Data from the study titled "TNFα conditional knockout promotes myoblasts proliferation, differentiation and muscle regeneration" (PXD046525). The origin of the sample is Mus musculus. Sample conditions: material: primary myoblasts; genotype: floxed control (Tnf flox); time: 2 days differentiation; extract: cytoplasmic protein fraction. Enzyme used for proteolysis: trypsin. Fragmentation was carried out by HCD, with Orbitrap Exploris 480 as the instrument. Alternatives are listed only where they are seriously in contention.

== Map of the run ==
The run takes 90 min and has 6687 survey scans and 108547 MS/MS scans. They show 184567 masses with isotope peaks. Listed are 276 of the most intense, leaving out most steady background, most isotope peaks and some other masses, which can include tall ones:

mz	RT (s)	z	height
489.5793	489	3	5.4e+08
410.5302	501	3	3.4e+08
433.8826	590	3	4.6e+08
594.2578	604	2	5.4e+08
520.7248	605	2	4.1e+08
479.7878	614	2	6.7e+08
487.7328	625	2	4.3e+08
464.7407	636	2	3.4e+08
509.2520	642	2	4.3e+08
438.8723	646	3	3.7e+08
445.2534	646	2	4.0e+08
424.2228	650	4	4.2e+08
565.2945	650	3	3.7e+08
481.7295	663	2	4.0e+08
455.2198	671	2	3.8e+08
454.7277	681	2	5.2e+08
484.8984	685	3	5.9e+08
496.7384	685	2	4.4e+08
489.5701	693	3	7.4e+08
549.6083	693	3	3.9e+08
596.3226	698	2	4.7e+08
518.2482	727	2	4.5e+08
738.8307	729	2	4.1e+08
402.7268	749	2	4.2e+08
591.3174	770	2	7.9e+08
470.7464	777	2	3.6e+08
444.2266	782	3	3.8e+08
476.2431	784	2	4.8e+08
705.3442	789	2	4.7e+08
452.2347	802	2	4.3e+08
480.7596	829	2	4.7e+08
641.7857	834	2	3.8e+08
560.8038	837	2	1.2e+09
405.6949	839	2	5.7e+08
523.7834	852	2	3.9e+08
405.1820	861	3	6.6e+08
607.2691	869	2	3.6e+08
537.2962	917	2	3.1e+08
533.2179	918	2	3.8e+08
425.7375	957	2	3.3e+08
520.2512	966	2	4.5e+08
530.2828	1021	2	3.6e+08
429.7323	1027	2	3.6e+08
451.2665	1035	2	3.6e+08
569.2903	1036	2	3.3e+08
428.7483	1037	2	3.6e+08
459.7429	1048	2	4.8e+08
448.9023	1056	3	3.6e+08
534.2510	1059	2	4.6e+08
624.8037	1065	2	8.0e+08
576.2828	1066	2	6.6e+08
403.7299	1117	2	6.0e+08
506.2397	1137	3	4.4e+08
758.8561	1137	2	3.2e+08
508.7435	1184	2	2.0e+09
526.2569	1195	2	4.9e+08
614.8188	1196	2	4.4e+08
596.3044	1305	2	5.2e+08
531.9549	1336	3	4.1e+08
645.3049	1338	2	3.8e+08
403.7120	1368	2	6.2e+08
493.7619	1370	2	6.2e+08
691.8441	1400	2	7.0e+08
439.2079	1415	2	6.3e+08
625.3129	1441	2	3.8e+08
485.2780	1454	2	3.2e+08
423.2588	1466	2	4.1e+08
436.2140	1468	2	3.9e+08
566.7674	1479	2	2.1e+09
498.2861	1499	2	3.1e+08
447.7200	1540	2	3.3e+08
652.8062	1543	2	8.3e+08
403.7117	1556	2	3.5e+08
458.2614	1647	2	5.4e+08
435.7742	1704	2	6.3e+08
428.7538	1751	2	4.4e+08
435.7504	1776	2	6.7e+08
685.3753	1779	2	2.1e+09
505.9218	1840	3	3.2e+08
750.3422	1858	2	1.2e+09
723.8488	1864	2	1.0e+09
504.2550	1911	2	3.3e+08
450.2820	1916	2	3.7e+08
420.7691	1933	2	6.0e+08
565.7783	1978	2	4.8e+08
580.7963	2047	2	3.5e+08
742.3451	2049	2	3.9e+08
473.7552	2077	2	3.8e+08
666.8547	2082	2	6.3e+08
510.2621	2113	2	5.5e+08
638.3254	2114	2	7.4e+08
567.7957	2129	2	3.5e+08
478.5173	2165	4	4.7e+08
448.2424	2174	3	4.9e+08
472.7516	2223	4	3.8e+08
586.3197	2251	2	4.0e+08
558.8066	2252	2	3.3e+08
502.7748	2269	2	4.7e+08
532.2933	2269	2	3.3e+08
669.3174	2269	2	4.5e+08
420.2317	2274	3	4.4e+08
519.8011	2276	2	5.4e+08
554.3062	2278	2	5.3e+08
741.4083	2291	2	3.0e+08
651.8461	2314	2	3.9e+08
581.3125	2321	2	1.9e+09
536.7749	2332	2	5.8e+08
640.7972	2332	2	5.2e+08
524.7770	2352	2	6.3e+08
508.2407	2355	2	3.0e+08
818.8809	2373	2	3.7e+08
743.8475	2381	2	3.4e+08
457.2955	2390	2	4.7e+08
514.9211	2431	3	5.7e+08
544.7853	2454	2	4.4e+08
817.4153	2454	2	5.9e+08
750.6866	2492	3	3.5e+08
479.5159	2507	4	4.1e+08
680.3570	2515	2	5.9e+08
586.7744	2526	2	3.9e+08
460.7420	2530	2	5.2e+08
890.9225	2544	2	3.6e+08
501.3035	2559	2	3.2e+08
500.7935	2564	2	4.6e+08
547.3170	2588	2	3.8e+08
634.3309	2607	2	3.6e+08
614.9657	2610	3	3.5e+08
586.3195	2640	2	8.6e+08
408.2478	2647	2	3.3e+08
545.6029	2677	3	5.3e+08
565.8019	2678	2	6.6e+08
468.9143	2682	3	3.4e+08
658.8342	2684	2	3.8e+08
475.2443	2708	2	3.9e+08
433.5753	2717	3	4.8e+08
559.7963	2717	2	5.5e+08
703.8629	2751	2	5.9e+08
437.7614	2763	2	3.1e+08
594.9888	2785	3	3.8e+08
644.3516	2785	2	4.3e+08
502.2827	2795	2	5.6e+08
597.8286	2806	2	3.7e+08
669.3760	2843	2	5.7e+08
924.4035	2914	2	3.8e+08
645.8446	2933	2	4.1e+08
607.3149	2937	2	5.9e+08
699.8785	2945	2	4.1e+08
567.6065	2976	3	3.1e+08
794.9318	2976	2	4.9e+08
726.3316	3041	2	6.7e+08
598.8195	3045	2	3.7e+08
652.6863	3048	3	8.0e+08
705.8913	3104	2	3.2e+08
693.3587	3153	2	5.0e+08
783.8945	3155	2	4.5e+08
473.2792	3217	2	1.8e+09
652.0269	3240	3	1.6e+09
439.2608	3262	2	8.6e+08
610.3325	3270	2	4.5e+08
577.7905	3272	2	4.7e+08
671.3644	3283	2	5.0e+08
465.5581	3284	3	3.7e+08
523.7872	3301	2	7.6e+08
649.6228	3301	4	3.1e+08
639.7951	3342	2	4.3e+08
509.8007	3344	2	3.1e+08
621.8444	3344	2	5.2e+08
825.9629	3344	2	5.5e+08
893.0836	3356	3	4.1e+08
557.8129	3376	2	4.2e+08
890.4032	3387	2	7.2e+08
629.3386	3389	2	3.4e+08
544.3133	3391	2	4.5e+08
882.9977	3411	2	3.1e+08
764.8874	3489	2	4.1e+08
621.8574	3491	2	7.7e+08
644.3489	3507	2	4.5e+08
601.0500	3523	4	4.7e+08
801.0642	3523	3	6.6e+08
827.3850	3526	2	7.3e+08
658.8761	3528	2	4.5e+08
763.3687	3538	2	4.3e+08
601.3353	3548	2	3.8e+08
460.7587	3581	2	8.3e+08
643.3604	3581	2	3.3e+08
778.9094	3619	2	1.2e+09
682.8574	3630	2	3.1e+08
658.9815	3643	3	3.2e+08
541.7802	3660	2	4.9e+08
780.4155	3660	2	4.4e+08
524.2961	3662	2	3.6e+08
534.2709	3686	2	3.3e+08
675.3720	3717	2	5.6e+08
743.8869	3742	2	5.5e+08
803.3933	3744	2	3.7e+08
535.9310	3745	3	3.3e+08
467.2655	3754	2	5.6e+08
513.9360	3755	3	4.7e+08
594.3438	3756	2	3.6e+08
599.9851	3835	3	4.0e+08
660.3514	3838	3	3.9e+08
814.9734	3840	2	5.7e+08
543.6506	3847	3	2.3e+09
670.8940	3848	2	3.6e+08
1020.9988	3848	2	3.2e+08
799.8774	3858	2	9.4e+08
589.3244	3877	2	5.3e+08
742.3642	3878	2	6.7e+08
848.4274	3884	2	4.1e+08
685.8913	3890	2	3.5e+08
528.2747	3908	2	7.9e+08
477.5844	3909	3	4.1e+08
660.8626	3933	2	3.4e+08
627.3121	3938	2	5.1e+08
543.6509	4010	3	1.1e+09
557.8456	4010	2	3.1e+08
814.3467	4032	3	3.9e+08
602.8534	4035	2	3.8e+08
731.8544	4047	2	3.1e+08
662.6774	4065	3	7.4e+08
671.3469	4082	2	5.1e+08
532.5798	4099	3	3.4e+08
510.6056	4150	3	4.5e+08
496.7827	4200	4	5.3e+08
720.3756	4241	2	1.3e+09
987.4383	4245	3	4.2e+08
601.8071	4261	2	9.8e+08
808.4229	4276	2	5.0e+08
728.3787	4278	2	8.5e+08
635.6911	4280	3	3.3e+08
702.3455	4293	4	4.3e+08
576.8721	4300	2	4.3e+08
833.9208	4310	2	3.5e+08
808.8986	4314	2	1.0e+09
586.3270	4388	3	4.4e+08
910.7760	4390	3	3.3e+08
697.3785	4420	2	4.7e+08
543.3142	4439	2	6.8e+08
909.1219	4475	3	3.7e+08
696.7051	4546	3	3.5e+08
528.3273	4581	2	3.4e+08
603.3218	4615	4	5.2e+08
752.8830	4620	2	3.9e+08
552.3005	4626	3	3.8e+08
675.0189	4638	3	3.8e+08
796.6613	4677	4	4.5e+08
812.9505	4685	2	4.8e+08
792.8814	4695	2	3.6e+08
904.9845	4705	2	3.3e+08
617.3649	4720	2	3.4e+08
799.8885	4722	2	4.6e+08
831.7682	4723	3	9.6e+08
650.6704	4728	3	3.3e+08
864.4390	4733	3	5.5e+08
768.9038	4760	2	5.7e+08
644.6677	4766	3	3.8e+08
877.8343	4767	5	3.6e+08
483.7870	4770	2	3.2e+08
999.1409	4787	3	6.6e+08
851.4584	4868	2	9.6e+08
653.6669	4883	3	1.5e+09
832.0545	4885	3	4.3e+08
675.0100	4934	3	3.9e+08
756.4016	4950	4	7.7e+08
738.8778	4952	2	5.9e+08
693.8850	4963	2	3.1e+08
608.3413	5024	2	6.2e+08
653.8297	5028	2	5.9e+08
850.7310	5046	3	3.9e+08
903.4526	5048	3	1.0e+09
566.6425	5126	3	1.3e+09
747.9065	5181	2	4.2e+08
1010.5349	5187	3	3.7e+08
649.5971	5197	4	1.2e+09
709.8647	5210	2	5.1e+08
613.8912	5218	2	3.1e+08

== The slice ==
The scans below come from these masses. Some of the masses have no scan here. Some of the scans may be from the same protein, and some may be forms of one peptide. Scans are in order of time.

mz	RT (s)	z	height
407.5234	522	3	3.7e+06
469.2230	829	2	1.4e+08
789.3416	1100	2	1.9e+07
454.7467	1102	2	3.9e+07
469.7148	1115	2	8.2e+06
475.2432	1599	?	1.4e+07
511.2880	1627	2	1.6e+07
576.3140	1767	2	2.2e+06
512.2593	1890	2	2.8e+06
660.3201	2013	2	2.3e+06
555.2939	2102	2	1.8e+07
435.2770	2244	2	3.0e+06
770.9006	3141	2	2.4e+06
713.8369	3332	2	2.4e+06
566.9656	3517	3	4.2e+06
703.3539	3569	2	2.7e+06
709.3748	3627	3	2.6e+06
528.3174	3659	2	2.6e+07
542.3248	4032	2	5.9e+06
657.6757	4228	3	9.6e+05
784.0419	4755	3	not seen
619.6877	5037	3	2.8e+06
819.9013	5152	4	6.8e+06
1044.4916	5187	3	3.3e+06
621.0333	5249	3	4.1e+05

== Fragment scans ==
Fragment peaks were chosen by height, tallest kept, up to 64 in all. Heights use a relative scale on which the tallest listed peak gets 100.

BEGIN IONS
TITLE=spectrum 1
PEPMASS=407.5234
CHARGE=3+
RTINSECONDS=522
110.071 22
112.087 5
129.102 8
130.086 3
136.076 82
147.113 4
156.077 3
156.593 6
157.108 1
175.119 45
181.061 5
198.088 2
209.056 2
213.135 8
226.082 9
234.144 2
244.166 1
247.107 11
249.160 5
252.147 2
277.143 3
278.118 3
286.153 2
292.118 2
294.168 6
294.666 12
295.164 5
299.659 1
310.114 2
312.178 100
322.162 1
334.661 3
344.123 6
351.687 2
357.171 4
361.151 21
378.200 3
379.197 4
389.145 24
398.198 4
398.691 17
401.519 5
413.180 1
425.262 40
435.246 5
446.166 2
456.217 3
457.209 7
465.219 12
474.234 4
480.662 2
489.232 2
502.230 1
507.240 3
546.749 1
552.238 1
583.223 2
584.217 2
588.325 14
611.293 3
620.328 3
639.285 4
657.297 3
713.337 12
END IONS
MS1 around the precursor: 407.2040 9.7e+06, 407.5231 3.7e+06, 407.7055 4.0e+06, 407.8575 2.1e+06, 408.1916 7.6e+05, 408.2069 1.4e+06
Fragment assignments:
147.113 → y1
234.144 → y2
378.200 → y4
507.240 → y5
620.328 → y6
379.197 → y7(2+)
465.219 → y9(2+)
546.749 → y10(2+)
129.102 → y1-H2O
130.086 → y1-NH3
489.232 → y5-H2O
456.217 → y9-H2O(2+)
446.166 → b4-H2O
583.223 → b5-H2O
584.217 → b5-NH3
292.118 → b5-H2O(2+)
413.180 → b7-H2O(2+)
401.519 → p-H2O(3+)
310.114 → internal GDH
110.071 → immonium H
136.076 → immonium Y
Best candidate: QYGDHLEGSSK
How sure: 99%
From: Tripartite motif-containing protein 54 (Trim54, Q9ERP3)

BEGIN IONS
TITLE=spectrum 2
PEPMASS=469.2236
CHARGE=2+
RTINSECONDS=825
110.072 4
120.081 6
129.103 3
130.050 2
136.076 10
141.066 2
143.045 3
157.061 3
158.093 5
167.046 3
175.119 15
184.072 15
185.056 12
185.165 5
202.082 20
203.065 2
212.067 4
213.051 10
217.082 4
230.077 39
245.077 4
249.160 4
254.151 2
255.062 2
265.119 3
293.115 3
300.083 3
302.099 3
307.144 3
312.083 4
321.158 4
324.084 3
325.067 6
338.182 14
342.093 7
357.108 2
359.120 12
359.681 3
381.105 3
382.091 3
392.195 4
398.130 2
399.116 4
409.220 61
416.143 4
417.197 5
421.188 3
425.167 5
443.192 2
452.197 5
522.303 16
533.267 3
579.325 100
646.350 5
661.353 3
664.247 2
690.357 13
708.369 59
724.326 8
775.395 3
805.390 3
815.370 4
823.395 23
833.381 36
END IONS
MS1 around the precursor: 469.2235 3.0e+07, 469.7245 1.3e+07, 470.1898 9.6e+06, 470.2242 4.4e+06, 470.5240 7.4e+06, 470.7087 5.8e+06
Fragment assignments:
175.119 → y1
338.182 → y2
409.220 → y3
522.303 → y4
579.325 → y5
708.369 → y6
823.395 → y7
230.077 → b2
359.120 → b3
416.143 → b4
158.093 → y1-NH3
321.158 → y2-NH3
392.195 → y3-NH3
690.357 → y6-H2O
805.390 → y7-H2O
212.067 → b2-H2O
213.051 → b2-NH3
342.093 → b3-NH3
398.130 → b4-H2O
399.116 → b4-NH3
202.082 → a2
217.082 → internal DE-CO
245.077 → internal DE
302.099 → internal DEG
136.076 → immonium Y
Best candidate: NDEGIAYR
How sure: 99%
From: Peroxiredoxin-2 (Prdx2, Q61171)

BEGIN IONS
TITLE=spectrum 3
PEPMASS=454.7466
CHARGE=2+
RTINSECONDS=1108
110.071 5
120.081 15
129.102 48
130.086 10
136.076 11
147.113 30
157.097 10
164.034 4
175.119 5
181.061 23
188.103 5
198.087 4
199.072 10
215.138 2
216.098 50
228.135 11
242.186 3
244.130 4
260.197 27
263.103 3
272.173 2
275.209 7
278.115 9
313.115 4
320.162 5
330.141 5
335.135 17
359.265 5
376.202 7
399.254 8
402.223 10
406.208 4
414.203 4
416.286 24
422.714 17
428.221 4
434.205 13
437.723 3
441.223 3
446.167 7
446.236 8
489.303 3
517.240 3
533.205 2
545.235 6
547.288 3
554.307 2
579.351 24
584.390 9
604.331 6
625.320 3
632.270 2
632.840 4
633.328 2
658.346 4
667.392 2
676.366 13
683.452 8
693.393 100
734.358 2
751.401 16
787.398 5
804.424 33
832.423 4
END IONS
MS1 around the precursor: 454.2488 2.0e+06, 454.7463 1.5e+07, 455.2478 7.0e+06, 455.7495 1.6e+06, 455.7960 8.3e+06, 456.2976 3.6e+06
Fragment assignments:
147.113 → y1
260.197 → y2
359.265 → y3
416.286 → y4
579.351 → y5
693.393 → y6
216.098 → b2
330.141 → b3
129.102 → y1-H2O
130.086 → y1-NH3
242.186 → y2-H2O
676.366 → y6-NH3
804.424 → y7-NH3
198.087 → b2-H2O
199.072 → b2-NH3
313.115 → b3-NH3
533.205 → b5-NH3
632.270 → b6-NH3
188.103 → a2
446.236 → p-NH3(2+)
157.097 → internal GV
278.115 → internal NY
320.162 → internal YGV
335.135 → internal NYG
434.205 → internal NYGV
136.076 → immonium Y
Best candidate: SQNYGVLK
How sure: 99%
From: Peroxiredoxin-2 (Prdx2, Q61171)

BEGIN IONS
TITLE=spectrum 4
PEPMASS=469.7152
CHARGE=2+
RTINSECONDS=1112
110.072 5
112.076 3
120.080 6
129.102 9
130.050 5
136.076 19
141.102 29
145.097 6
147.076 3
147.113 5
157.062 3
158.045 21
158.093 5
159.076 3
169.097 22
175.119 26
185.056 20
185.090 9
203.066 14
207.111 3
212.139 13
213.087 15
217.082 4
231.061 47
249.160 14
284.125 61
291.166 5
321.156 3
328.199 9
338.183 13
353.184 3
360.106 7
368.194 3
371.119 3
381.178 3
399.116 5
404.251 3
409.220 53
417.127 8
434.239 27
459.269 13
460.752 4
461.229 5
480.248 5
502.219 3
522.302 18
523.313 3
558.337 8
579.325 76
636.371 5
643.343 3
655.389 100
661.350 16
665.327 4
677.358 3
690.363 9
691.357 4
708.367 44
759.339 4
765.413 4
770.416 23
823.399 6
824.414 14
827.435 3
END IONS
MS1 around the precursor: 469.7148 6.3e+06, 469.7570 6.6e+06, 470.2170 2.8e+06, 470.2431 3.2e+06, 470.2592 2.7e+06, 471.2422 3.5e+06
Compared with scan 2, the neutral mass is about 0.98 Da heavier. Shared peaks include that scan's y1, y2, y3, y4, y5, y6 and y7. Shifted by that mass: that scan's b2 to 231.061, b3 to 360.106, b4 to 417.127.
Fragment assignments:
175.119 → y1
338.183 → y2
409.220 → y3
522.302 → y4
579.325 → y5
708.367 → y6
823.399 → y7
231.061 → b2
360.106 → b3
417.127 → b4
158.093 → y1-NH3
321.156 → y2-NH3
690.363 → y6-H2O
399.116 → b4-H2O
203.066 → a2
136.076 → immonium Y
Best candidate: N(deam)DEGIAYR
How sure: 99%
From: Peroxiredoxin-2 (Prdx2, Q61171)

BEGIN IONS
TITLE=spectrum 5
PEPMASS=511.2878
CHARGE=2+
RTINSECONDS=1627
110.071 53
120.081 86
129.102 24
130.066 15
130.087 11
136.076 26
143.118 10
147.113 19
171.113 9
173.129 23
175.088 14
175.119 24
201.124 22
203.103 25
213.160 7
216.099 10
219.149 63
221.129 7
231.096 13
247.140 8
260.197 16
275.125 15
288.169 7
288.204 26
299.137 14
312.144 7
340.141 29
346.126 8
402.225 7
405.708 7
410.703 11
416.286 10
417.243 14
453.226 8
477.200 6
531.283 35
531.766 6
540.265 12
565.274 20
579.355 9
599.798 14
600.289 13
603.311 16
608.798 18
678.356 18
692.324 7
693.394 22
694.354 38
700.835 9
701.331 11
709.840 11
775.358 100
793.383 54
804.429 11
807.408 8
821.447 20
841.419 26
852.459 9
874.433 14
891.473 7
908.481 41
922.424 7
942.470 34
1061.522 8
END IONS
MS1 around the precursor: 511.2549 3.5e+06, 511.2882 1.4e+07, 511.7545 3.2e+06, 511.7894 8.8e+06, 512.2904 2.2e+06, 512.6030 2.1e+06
Against scan 3, this peptide measures about 113.08 Da heavier. Recurring here: that scan's y1, y2, y4, y5 and y6.
Fragment assignments:
147.113 → y1
260.197 → y2
416.286 → y4
579.355 → y5
693.394 → y6
821.447 → y7
908.481 → y8
201.124 → b2
129.102 → y1-H2O
130.087 → y1-NH3
804.429 → y7-NH3
173.129 → a2
136.076 → immonium Y
Best candidate: LSQNYGVLK
How sure: 99%
From: Peroxiredoxin-2 (Prdx2, Q61171)

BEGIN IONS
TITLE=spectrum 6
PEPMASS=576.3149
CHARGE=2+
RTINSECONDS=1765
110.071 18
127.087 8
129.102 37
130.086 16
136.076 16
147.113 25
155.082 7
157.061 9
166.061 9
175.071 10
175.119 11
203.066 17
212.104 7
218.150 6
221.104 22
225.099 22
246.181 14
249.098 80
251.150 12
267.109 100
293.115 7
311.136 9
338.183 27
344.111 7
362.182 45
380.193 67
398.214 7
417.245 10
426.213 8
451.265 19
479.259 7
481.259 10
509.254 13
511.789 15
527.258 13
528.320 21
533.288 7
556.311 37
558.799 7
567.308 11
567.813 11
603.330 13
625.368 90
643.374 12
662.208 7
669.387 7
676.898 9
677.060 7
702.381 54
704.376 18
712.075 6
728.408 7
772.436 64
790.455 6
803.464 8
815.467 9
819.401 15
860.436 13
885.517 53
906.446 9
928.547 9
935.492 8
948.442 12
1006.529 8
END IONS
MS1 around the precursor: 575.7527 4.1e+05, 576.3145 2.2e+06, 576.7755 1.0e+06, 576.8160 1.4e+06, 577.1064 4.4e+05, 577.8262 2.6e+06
Fragment assignments:
147.113 → y1
246.181 → y2
625.368 → y6
772.436 → y7
885.517 → y8
511.789 → y9(2+)
267.109 → b2
380.193 → b3
527.258 → b4
906.446 → b8
129.102 → y1-H2O
130.086 → y1-NH3
249.098 → b2-H2O
362.182 → b3-H2O
509.254 → b4-H2O
567.308 → p-H2O(2+)
127.087 → internal T(-h2o)A-CO
155.082 → internal T(-h2o)A
251.150 → internal HL
479.259 → internal PT(-h2o)AQV
110.071 → immonium H
567.813 → p-H2O(2+) isotope
Best candidate: EHLFPT(-h2o)AQVK
How sure: 85%
Other contenders: another sequence or form - 15%
From: Short-chain specific acyl-CoA dehydrogenase, mitochondrial (Acads, Q07417)

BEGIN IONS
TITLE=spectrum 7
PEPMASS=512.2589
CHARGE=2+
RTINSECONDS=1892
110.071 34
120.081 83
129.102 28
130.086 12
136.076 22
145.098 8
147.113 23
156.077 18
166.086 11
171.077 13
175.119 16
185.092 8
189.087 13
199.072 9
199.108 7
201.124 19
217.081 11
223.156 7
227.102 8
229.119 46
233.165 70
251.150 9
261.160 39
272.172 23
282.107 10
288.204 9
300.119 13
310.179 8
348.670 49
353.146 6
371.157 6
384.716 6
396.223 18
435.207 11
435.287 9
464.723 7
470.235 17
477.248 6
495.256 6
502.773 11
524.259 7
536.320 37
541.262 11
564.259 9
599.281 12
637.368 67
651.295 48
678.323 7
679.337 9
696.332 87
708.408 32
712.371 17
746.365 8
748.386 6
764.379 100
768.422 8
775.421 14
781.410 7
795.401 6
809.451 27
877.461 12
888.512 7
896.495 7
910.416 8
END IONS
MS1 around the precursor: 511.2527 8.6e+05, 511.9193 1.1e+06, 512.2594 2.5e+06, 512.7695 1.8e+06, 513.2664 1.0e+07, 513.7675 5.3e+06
Fragment assignments:
156.077 → y1
470.235 → y5
599.281 → y6
696.332 → y7
348.670 → y7(2+)
795.401 → y8
229.119 → b2
251.150 → y2-H2O
678.323 → y7-H2O
310.179 → b3-H2O
201.124 → a2
371.157 → internal PEGS
541.262 → internal PEGSGL
110.071 → immonium H
Best candidate: LDVPEGSGLH
How sure: 99%
From: Tripartite motif-containing protein 54 (Trim54, Q9ERP3)
Likely also present: FLLSESGSGK (2+), giving y1 147.113, b2 261.160, y6 564.259, y7 651.295, y8 764.379, y9 877.461

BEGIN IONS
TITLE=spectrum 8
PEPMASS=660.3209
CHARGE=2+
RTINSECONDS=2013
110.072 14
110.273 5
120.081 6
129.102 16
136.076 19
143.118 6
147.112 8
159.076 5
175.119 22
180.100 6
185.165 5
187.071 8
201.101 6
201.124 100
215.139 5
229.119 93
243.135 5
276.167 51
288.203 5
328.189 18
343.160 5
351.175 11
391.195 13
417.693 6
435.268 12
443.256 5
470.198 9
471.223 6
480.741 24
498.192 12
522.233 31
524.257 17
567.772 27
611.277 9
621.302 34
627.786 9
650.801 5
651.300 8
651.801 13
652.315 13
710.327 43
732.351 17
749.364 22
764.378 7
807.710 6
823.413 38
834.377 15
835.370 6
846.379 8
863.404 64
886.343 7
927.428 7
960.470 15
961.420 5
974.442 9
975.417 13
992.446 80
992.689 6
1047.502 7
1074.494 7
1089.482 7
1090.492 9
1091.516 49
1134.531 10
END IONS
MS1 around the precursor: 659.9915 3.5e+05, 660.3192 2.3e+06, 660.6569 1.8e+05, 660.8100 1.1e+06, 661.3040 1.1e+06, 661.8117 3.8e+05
Fragment assignments:
175.119 → y1
276.167 → y2
391.195 → y3
522.233 → y4
621.302 → y5
749.364 → y6
863.404 → y7
992.446 → y8
1091.516 → y9
229.119 → b2
328.189 → b3
846.379 → y7-NH3
974.442 → y8-H2O
975.417 → y8-NH3
1074.494 → y9-NH3
201.124 → a2
651.801 → p-NH3(2+)
343.160 → internal VEN
471.223 → internal VENQ
Best candidate: DIVENQVMDTR
How sure: 99%
From: Glutathione S-transferase Mu 1 (Gstm1, P10649)

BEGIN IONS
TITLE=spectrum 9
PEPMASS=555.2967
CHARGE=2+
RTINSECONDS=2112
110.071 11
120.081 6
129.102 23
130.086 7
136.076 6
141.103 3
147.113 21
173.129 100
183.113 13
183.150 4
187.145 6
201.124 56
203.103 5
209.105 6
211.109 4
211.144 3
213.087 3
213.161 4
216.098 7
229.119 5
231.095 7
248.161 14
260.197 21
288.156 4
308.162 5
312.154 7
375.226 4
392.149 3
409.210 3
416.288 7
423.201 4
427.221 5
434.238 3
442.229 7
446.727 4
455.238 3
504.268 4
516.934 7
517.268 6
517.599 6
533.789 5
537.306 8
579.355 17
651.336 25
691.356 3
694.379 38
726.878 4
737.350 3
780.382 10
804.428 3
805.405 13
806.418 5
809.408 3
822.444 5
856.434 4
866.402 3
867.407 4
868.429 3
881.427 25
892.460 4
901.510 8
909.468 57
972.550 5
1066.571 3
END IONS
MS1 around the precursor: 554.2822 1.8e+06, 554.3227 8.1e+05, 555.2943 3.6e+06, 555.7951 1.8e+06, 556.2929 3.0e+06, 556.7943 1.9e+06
Compared with scan 5, this peptide measures about 88.02 Da heavier. Shared peaks include that scan's y1, y2, y4 and y5. Moved by the same mass: scan 5's y7 to 909.468 (y8 here).
Fragment assignments:
147.113 → y1
260.197 → y2
416.288 → y4
579.355 → y5
694.379 → y6
822.444 → y7
909.468 → y8
455.238 → y8(2+)
201.124 → b2
288.156 → b3
129.102 → y1-H2O
130.086 → y1-NH3
805.405 → y7-NH3
446.727 → y8-NH3(2+)
183.113 → b2-H2O
173.129 → a2
213.161 → internal VL
216.098 → internal SQ
136.076 → immonium Y
Best candidate: SLSQN(deam)YGVLK
How sure: 99%
From: Peroxiredoxin-2 (Prdx2, Q61171)

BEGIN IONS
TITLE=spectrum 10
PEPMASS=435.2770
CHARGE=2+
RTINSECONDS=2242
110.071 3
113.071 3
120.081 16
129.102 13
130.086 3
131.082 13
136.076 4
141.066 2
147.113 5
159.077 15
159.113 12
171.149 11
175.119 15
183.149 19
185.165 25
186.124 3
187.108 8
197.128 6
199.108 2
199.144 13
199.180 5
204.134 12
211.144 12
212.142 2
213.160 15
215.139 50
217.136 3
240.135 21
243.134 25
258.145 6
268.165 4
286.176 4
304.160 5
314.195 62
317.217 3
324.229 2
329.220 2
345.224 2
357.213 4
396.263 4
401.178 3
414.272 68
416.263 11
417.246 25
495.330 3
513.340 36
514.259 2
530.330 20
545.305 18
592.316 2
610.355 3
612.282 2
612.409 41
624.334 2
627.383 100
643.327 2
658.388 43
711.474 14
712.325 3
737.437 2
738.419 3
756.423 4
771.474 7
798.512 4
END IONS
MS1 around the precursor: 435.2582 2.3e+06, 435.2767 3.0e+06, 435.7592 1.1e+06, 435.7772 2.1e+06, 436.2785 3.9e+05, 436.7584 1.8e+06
Fragment assignments:
147.113 → y1
204.134 → y2
317.217 → y3
414.272 → y4
513.340 → y5
612.409 → y6
711.474 → y7
798.512 → y8
159.077 → b2
258.145 → b3
357.213 → b4
129.102 → y1-H2O
130.086 → y1-NH3
186.124 → y2-H2O
187.108 → y2-NH3
396.263 → y4-H2O
141.066 → b2-H2O
240.135 → b3-H2O
131.082 → a2
329.220 → a4
268.165 → internal PLG
286.176 → internal SVV
Best candidate: ASVVVPLGK
How sure: 99%
From: H-2 class I histocompatibility antigen, D-B alpha chain (H2-D1, P01899) (or a close relative)

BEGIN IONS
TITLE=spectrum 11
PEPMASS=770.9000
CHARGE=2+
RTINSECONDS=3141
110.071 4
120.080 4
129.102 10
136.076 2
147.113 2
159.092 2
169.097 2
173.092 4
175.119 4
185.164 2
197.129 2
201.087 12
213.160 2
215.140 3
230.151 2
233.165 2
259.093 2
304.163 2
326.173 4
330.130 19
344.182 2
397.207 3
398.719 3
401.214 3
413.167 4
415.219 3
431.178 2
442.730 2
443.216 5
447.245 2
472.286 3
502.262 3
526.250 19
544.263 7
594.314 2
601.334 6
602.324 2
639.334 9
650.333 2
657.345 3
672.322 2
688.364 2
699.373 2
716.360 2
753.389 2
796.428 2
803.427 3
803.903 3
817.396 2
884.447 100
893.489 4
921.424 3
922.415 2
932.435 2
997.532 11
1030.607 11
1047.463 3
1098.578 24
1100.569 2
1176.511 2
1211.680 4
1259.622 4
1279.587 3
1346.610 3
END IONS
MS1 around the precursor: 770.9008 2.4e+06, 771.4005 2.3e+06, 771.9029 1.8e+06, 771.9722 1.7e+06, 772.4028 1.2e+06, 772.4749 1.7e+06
Fragment assignments:
175.119 → y1
304.163 → y2
401.214 → y3
502.262 → y4
601.334 → y5
716.360 → y6
884.447 → y8
442.730 → y8(2+)
997.532 → y9
1098.578 → y10
201.087 → b2
330.130 → b3
443.216 → b4
544.263 → b5
657.345 → b6
526.250 → b5-H2O
639.334 → b6-H2O
173.092 → a2
415.219 → a4
169.097 → internal PA
197.129 → internal IT-H2O
215.140 → internal IT
259.093 → internal EE
326.173 → internal EIT-H2O
344.182 → internal EIT
397.207 → internal IPAD
Best candidate: AEEITIPADVTPER
How sure: 99%
From: Mitochondrial Rho GTPase 1 (Rhot1, Q8BG51)

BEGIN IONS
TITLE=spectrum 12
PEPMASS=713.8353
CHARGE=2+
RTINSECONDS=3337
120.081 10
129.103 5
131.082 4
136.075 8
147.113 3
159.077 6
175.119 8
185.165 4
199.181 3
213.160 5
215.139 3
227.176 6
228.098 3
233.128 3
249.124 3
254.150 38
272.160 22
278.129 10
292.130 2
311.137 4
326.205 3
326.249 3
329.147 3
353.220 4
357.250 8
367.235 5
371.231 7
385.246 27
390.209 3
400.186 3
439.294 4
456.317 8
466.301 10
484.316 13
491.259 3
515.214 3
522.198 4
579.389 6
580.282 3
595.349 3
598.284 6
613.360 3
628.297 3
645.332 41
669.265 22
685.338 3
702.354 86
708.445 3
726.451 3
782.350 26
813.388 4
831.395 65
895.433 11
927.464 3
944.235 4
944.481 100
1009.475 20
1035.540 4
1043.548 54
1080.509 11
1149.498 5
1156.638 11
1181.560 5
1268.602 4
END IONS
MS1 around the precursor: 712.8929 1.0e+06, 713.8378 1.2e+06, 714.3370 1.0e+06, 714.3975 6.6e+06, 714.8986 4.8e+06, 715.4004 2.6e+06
Fragment assignments:
175.119 → y1
278.129 → y2
522.198 → y4
669.265 → y5
782.350 → y6
895.433 → y7
1009.475 → y8
1080.509 → y9
1181.560 → y10
1268.602 → y11
159.077 → b2
228.098 → b3-H2O
329.147 → b4-H2O
400.186 → b5-H2O
515.214 → b6-NH3
628.297 → b7-NH3
131.082 → a2
120.081 → immonium F
Best candidate: ASSTANLIFEDCR
How sure: 99%
From: Short-chain specific acyl-CoA dehydrogenase, mitochondrial (Acads, Q07417)

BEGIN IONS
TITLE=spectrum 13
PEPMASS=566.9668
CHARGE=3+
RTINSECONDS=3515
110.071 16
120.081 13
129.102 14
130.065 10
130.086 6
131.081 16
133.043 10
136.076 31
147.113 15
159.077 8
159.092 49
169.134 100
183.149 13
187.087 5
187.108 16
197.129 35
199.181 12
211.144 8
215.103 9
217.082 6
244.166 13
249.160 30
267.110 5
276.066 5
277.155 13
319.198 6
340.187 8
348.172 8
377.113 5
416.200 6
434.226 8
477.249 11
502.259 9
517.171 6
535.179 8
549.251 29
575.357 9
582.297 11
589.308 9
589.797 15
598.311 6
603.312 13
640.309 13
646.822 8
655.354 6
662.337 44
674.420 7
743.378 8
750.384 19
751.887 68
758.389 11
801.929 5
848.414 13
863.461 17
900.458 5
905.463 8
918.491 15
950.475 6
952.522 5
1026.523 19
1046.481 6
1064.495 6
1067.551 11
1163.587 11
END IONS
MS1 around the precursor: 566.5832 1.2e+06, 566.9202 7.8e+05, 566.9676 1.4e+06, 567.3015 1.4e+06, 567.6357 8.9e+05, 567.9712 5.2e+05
Fragment assignments:
147.113 → y1
244.166 → y2
502.259 → y5
603.312 → y6
750.384 → y7
863.461 → y8
1026.523 → y9
1163.587 → y10
582.297 → y10(2+)
646.822 → y11(2+)
751.887 → y13(2+)
197.129 → b2
129.102 → y1-H2O
130.086 → y1-NH3
743.378 → y13-NH3(2+)
655.354 → b6-H2O
169.134 → a2
131.081 → internal TG-CO
159.077 → internal TG
183.149 → internal PL-CO
211.144 → internal PL
249.160 → internal YL-CO
267.110 → internal EH
277.155 → internal YL
340.187 → internal PLE
477.249 → internal PLEH
640.309 → internal PLEHY
110.071 → immonium H
120.081 → immonium F
136.076 → immonium Y
Best candidate: PVPLEHYLFTGNSPK
How sure: 99%
From: Superkiller complex protein 2 (Skic2, Q6NZR5)

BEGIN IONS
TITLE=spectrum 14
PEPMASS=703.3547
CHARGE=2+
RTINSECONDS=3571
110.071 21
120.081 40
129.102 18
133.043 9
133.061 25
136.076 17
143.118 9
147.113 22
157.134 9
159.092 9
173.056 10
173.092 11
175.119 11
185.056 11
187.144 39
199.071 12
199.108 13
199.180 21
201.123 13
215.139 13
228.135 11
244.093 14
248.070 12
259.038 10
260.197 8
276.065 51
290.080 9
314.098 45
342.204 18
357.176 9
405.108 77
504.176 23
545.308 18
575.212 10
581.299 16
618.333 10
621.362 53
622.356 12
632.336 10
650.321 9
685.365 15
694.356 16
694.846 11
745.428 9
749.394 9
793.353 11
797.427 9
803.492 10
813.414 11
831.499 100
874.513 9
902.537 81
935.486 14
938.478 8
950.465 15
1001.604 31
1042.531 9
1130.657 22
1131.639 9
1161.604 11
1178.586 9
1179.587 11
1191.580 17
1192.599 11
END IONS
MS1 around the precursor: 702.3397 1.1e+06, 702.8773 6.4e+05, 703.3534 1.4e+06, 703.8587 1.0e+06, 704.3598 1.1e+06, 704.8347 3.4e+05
Fragment assignments:
147.113 → y1
621.362 → y5
831.499 → y7
902.537 → y8
1001.604 → y9
1130.657 → y10
276.065 → b2
405.108 → b3
504.176 → b4
575.212 → b5
129.102 → y1-H2O
248.070 → a2
694.356 → p-H2O(2+)
694.846 → p-NH3(2+)
187.144 → internal TI-CO
199.108 → internal PT
215.139 → internal TI
290.080 → internal C(cam)E
133.043 → immonium C(cam)
136.076 → immonium Y
Best candidate: DC(cam)EVAPLPTIYK
How sure: 98%
From: Tripartite motif-containing protein 54 (Trim54, Q9ERP3)

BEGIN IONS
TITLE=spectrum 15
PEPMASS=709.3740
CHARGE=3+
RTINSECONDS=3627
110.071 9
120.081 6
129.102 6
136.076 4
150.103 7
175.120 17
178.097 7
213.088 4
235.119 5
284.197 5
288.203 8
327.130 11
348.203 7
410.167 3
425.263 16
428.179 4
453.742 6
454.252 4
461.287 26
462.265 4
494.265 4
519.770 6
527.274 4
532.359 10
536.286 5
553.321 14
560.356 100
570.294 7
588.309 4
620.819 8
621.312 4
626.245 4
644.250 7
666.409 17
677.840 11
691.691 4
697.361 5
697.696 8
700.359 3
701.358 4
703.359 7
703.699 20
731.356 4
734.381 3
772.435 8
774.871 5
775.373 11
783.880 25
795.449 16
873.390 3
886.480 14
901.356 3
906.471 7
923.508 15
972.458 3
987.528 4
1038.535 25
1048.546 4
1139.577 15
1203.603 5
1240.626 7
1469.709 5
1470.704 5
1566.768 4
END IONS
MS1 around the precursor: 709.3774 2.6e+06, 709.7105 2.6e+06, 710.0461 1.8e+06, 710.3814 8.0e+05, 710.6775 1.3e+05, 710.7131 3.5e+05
Fragment assignments: none made
Best candidate: unknown

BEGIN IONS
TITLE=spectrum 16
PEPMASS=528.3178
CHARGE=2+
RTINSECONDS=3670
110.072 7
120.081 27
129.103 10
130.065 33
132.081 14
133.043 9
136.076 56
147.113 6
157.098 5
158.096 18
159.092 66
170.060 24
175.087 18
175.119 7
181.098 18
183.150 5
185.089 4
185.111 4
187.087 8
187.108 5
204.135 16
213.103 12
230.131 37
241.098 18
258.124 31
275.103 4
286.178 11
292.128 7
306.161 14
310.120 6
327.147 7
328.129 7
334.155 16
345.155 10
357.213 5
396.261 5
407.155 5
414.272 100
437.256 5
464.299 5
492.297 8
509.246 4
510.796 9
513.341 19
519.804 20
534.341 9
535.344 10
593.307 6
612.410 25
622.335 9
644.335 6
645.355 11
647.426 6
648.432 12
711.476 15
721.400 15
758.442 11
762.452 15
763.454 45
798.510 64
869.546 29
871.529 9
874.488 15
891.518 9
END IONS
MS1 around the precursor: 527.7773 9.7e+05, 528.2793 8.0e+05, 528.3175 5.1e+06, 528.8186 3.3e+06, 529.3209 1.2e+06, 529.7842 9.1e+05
Compared with scan 10, this peptide measures about 186.08 Da heavier. The peaks in common include scan 10's y1, y2, y4, y5, y6, y7 and y8. Shifted by that mass: that scan's b2 to 345.155 (b3 here).
Fragment assignments:
147.113 → y1
204.135 → y2
414.272 → y4
513.341 → y5
612.410 → y6
711.476 → y7
798.510 → y8
869.546 → y9
258.124 → b2
345.155 → b3
129.103 → y1-H2O
187.108 → y2-NH3
396.261 → y4-H2O
327.147 → b3-H2O
721.400 → b7-H2O
891.518 → b9-H2O
230.131 → a2
519.804 → p-NH3(2+)
286.178 → internal SVV
357.213 → internal ASVV
159.092 → immonium W
Best candidate: WASVVVPLGK
How sure: 99%
From: H-2 class I histocompatibility antigen, D-B alpha chain (H2-D1, P01899) (or a close relative)
Likely also present: YQDILVFR (2+), giving y1 175.119, b2 292.128, b3 407.155, y4 534.341, y5 647.426, y6 762.452

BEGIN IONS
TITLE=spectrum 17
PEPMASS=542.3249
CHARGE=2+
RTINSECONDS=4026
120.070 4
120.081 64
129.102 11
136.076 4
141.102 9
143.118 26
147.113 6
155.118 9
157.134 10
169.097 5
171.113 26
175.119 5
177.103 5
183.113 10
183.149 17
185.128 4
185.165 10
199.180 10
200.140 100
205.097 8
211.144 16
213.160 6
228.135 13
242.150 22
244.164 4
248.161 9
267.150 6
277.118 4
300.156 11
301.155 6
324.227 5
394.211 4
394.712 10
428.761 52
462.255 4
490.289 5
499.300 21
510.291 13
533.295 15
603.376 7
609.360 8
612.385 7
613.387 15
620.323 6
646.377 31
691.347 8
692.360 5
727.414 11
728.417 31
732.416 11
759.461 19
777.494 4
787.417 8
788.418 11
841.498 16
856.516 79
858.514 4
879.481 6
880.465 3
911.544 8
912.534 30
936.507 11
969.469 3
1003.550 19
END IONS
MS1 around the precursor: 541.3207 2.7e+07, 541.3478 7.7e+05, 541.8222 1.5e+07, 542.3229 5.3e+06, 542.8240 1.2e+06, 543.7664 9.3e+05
Fragment assignments:
147.113 → y1
248.161 → y2
462.255 → y4
533.295 → y5
267.150 → y5(2+)
646.377 → y6
759.461 → y7
856.516 → y8
428.761 → y8(2+)
228.135 → b2
129.102 → y1-H2O
200.140 → a2
300.156 → internal LAD
324.227 → internal IPL
510.291 → internal PLLAD
609.360 → internal PLLADV
Best candidate: NIPLLADVTK
How sure: 99%
From: Peroxiredoxin-2 (Prdx2, Q61171)

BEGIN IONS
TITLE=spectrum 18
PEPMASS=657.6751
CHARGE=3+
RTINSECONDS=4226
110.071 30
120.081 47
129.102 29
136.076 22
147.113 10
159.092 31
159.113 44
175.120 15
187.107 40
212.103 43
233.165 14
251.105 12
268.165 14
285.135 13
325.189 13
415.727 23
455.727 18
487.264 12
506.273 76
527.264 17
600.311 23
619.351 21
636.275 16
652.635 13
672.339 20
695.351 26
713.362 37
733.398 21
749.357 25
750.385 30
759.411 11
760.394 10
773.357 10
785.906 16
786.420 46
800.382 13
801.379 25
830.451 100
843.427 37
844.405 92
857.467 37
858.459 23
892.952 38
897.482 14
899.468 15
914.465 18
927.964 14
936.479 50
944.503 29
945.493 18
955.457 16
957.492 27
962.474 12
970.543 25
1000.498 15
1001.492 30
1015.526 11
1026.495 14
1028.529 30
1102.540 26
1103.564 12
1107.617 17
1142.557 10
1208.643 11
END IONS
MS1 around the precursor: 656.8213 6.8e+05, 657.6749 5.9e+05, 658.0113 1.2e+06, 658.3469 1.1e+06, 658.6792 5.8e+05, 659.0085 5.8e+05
Fragment assignments:
175.120 → y1
487.264 → y4
786.420 → y6
857.467 → y7
970.543 → y8
1107.617 → y9
1208.643 → y10
785.906 → y13(2+)
843.427 → y14(2+)
892.952 → y15(2+)
936.479 → y16(2+)
187.107 → b2
733.398 → y12-H2O(2+)
927.964 → y16-NH3(2+)
268.165 → b3-H2O
159.113 → a2
110.071 → immonium H
120.081 → immonium F
159.092 → immonium W
Best candidate: VSVDSQFTHLAWINTPR
How sure: 99%
From: Peroxiredoxin-2 (Prdx2, Q61171)

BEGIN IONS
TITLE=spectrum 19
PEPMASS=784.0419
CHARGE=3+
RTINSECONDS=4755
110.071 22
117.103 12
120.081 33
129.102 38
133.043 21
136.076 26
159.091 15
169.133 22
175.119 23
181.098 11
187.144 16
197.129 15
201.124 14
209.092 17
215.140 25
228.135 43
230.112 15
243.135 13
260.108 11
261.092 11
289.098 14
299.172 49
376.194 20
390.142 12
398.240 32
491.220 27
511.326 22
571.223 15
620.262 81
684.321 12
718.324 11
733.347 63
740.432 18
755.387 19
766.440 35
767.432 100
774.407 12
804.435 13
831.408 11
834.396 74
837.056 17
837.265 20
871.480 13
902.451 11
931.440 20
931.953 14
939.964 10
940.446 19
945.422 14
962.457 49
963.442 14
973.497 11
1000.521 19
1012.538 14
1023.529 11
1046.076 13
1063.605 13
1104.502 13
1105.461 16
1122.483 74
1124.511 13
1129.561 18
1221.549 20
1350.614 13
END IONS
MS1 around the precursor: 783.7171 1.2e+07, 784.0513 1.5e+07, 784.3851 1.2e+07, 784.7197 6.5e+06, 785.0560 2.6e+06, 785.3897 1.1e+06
Fragment assignments:
175.119 → y1
376.194 → y3
491.220 → y4
620.262 → y5
733.347 → y6
834.396 → y7
962.457 → y8
1122.483 → y9
1221.549 → y10
1350.614 → y11
228.135 → b2
299.172 → b3
398.240 → b4
511.326 → b5
740.432 → b7
871.480 → b8
1000.521 → b9
1129.561 → b10
945.422 → y8-NH3
1105.461 → y9-NH3
187.144 → internal IT-CO
197.129 → internal IT-H2O
215.140 → internal IT
230.112 → internal TQ
243.135 → internal IE
260.108 → internal QM
261.092 → internal ME
289.098 → internal C(cam)Q
390.142 → internal C(cam)QT
133.043 → immonium C(cam)
Best candidate: VQAVITQMEEVC(cam)QTIEDNSR
How sure: 99%
From: Tripartite motif-containing protein 54 (Trim54, Q9ERP3)

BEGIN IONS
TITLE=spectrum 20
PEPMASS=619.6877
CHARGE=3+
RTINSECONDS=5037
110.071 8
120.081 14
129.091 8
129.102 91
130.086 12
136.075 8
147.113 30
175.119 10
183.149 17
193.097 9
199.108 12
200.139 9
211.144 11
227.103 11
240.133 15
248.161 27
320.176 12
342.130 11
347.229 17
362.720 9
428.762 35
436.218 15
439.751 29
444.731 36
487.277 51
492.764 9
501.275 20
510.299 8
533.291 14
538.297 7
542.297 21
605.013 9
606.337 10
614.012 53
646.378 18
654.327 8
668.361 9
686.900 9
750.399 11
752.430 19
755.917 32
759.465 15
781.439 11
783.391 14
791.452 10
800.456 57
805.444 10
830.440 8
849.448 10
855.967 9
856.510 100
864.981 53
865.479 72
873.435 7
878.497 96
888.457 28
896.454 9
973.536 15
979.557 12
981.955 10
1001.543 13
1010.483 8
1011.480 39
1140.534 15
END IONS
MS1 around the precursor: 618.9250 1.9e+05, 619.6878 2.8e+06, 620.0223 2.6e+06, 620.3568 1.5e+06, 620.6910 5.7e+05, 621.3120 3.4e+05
Fragment assignments: none made
Best candidate: unknown

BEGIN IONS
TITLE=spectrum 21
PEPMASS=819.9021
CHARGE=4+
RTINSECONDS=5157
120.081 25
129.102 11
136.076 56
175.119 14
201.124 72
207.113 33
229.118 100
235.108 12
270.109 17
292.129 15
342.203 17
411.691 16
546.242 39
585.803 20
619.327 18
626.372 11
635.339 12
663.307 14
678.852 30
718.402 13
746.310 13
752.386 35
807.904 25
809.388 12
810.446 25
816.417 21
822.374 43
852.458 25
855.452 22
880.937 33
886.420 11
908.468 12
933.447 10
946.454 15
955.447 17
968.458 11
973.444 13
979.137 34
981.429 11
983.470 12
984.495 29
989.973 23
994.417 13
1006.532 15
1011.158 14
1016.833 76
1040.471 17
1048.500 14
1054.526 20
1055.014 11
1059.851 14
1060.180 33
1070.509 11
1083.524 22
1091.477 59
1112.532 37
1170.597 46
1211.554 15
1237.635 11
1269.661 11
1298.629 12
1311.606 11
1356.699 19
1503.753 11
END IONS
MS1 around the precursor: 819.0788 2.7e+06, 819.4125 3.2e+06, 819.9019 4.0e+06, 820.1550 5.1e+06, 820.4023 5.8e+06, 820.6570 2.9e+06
Fragment assignments:
175.119 → y1
619.327 → y5
718.402 → y6
855.452 → y7
984.495 → y8
1170.597 → y10
585.803 → y10(2+)
1269.661 → y11
635.339 → y11(2+)
1356.699 → y12
678.852 → y12(2+)
1503.753 → y13
752.386 → y13(2+)
816.417 → y14(2+)
880.937 → y15(2+)
946.454 → y16(2+)
989.973 → y17(2+)
955.447 → y25(3+)
979.137 → y26(3+)
1016.833 → y27(3+)
1059.851 → y28(3+)
229.118 → b2
342.203 → b3
626.372 → b6
852.458 → b8
1006.532 → b10
1298.629 → b12
1211.554 → b22(2+)
807.904 → y14-NH3(2+)
201.124 → a2
207.113 → internal FS-CO
235.108 → internal FS
120.081 → immonium F
136.076 → immonium Y
1060.180 → y28(3+) isotope
Best candidate: VELAGRPEPGYESMEQFSVSVEHVAEMLR
How sure: 99%
From: Tripartite motif-containing protein 54 (Trim54, Q9ERP3)

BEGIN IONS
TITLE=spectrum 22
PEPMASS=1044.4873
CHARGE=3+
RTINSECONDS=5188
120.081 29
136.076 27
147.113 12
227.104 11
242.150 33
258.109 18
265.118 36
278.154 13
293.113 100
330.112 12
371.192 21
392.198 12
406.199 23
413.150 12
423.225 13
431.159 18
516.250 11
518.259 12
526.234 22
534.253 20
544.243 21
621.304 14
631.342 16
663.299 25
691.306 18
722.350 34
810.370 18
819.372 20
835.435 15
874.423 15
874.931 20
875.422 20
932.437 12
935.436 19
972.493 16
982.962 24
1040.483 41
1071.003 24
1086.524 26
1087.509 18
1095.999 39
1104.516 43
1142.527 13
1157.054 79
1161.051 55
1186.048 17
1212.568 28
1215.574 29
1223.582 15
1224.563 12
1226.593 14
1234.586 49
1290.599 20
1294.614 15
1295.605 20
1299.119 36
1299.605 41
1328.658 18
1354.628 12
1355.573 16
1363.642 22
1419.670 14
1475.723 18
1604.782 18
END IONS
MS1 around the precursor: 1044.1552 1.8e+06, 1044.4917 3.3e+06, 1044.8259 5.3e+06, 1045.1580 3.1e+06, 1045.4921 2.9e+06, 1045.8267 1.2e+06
Fragment assignments:
147.113 → y1
278.154 → y2
392.198 → y3
621.304 → y5
722.350 → y6
835.435 → y7
972.493 → y8
1086.524 → y9
1215.574 → y10
1328.658 → y11
1475.723 → y12
1604.782 → y13
932.437 → y15(2+)
982.962 → y16(2+)
1040.483 → y17(2+)
1104.516 → y18(2+)
1161.051 → y19(2+)
1234.586 → y20(2+)
1299.119 → y21(2+)
1419.670 → y23(2+)
293.113 → b2
406.199 → b3
534.253 → b4
663.299 → b5
810.370 → b6
1095.999 → y18-NH3(2+)
1290.599 → y21-NH3(2+)
1354.628 → y22-NH3(2+)
516.250 → b4-H2O
265.118 → a2
242.150 → internal LQ
258.109 → internal QE
371.192 → internal ELQ
518.259 → internal LQEF
120.081 → immonium F
136.076 → immonium Y
Best candidate: YELQEFLQDTC(cam)VEFLENHITTQNMK picked at isotope +1
How sure: 99%
From: Endothelial protein C receptor (Procr, Q64695)

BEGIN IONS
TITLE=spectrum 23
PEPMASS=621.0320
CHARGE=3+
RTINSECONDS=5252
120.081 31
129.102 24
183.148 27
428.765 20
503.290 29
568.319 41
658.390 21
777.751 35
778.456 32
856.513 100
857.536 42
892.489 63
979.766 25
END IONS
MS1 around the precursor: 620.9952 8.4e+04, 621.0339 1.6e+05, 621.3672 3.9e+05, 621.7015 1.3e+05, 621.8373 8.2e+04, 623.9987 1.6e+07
Fragment assignments: none made
Best candidate: no reliable match

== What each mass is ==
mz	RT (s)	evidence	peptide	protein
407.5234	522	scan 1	QYGDHLEGSSK	Trim54
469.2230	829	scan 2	NDEGIAYR	Prdx2
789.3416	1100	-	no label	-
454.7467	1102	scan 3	SQNYGVLK	Prdx2
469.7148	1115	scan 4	N(deam)DEGIAYR	Prdx2
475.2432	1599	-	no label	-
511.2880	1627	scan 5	LSQNYGVLK	Prdx2
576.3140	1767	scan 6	EHLFPT(-h2o)AQVK	Acads
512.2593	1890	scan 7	LDVPEGSGLH	Trim54
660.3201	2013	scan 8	DIVENQVMDTR	Gstm1
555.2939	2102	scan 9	SLSQN(deam)YGVLK	Prdx2
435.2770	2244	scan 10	ASVVVPLGK	H2-D1 (or a close relative)
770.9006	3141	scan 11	AEEITIPADVTPER	Rhot1
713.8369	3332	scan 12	ASSTANLIFEDCR	Acads
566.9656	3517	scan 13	PVPLEHYLFTGNSPK	Skic2
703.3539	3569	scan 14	DC(cam)EVAPLPTIYK	Trim54
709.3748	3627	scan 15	no label	-
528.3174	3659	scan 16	WASVVVPLGK	H2-D1 (or a close relative)
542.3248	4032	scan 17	NIPLLADVTK	Prdx2
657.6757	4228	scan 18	VSVDSQFTHLAWINTPR	Prdx2
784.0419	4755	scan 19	VQAVITQMEEVC(cam)QTIEDNSR	Trim54
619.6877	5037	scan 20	no label	-
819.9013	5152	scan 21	VELAGRPEPGYESMEQFSVSVEHVAEMLR	Trim54
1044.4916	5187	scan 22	YELQEFLQDTC(cam)VEFLENHITTQNMK picked at isotope +1	Procr
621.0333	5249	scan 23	no label	-

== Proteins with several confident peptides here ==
- Scans 1, 7, 14, 19 and 21: 5 peptides of Tripartite motif-containing protein 54 (Trim54, Q9ERP3). These scans cover residues 157-168, 188-207, 252-262, 296-324 and 357-366 of its 366 residues.
- Scans 2, 3, 4, 5, 9, 17 and 18: 6 peptides of Peroxiredoxin-2 (Prdx2, Q61171). These scans cover residues 75-91 and 100-127 of its 198 residues.
- Scans 6 and 12: 2 peptides of Short-chain specific acyl-CoA dehydrogenase, mitochondrial (Acads, Q07417). These scans cover residues 63-72 and 235-247 of its 412 residues.
- Scans 10 and 16: 2 peptides of H-2 class I histocompatibility antigen, D-B alpha chain (H2-D1, P01899). These scans cover residues 268-277 of its 362 residues. Each could also come from a close relative.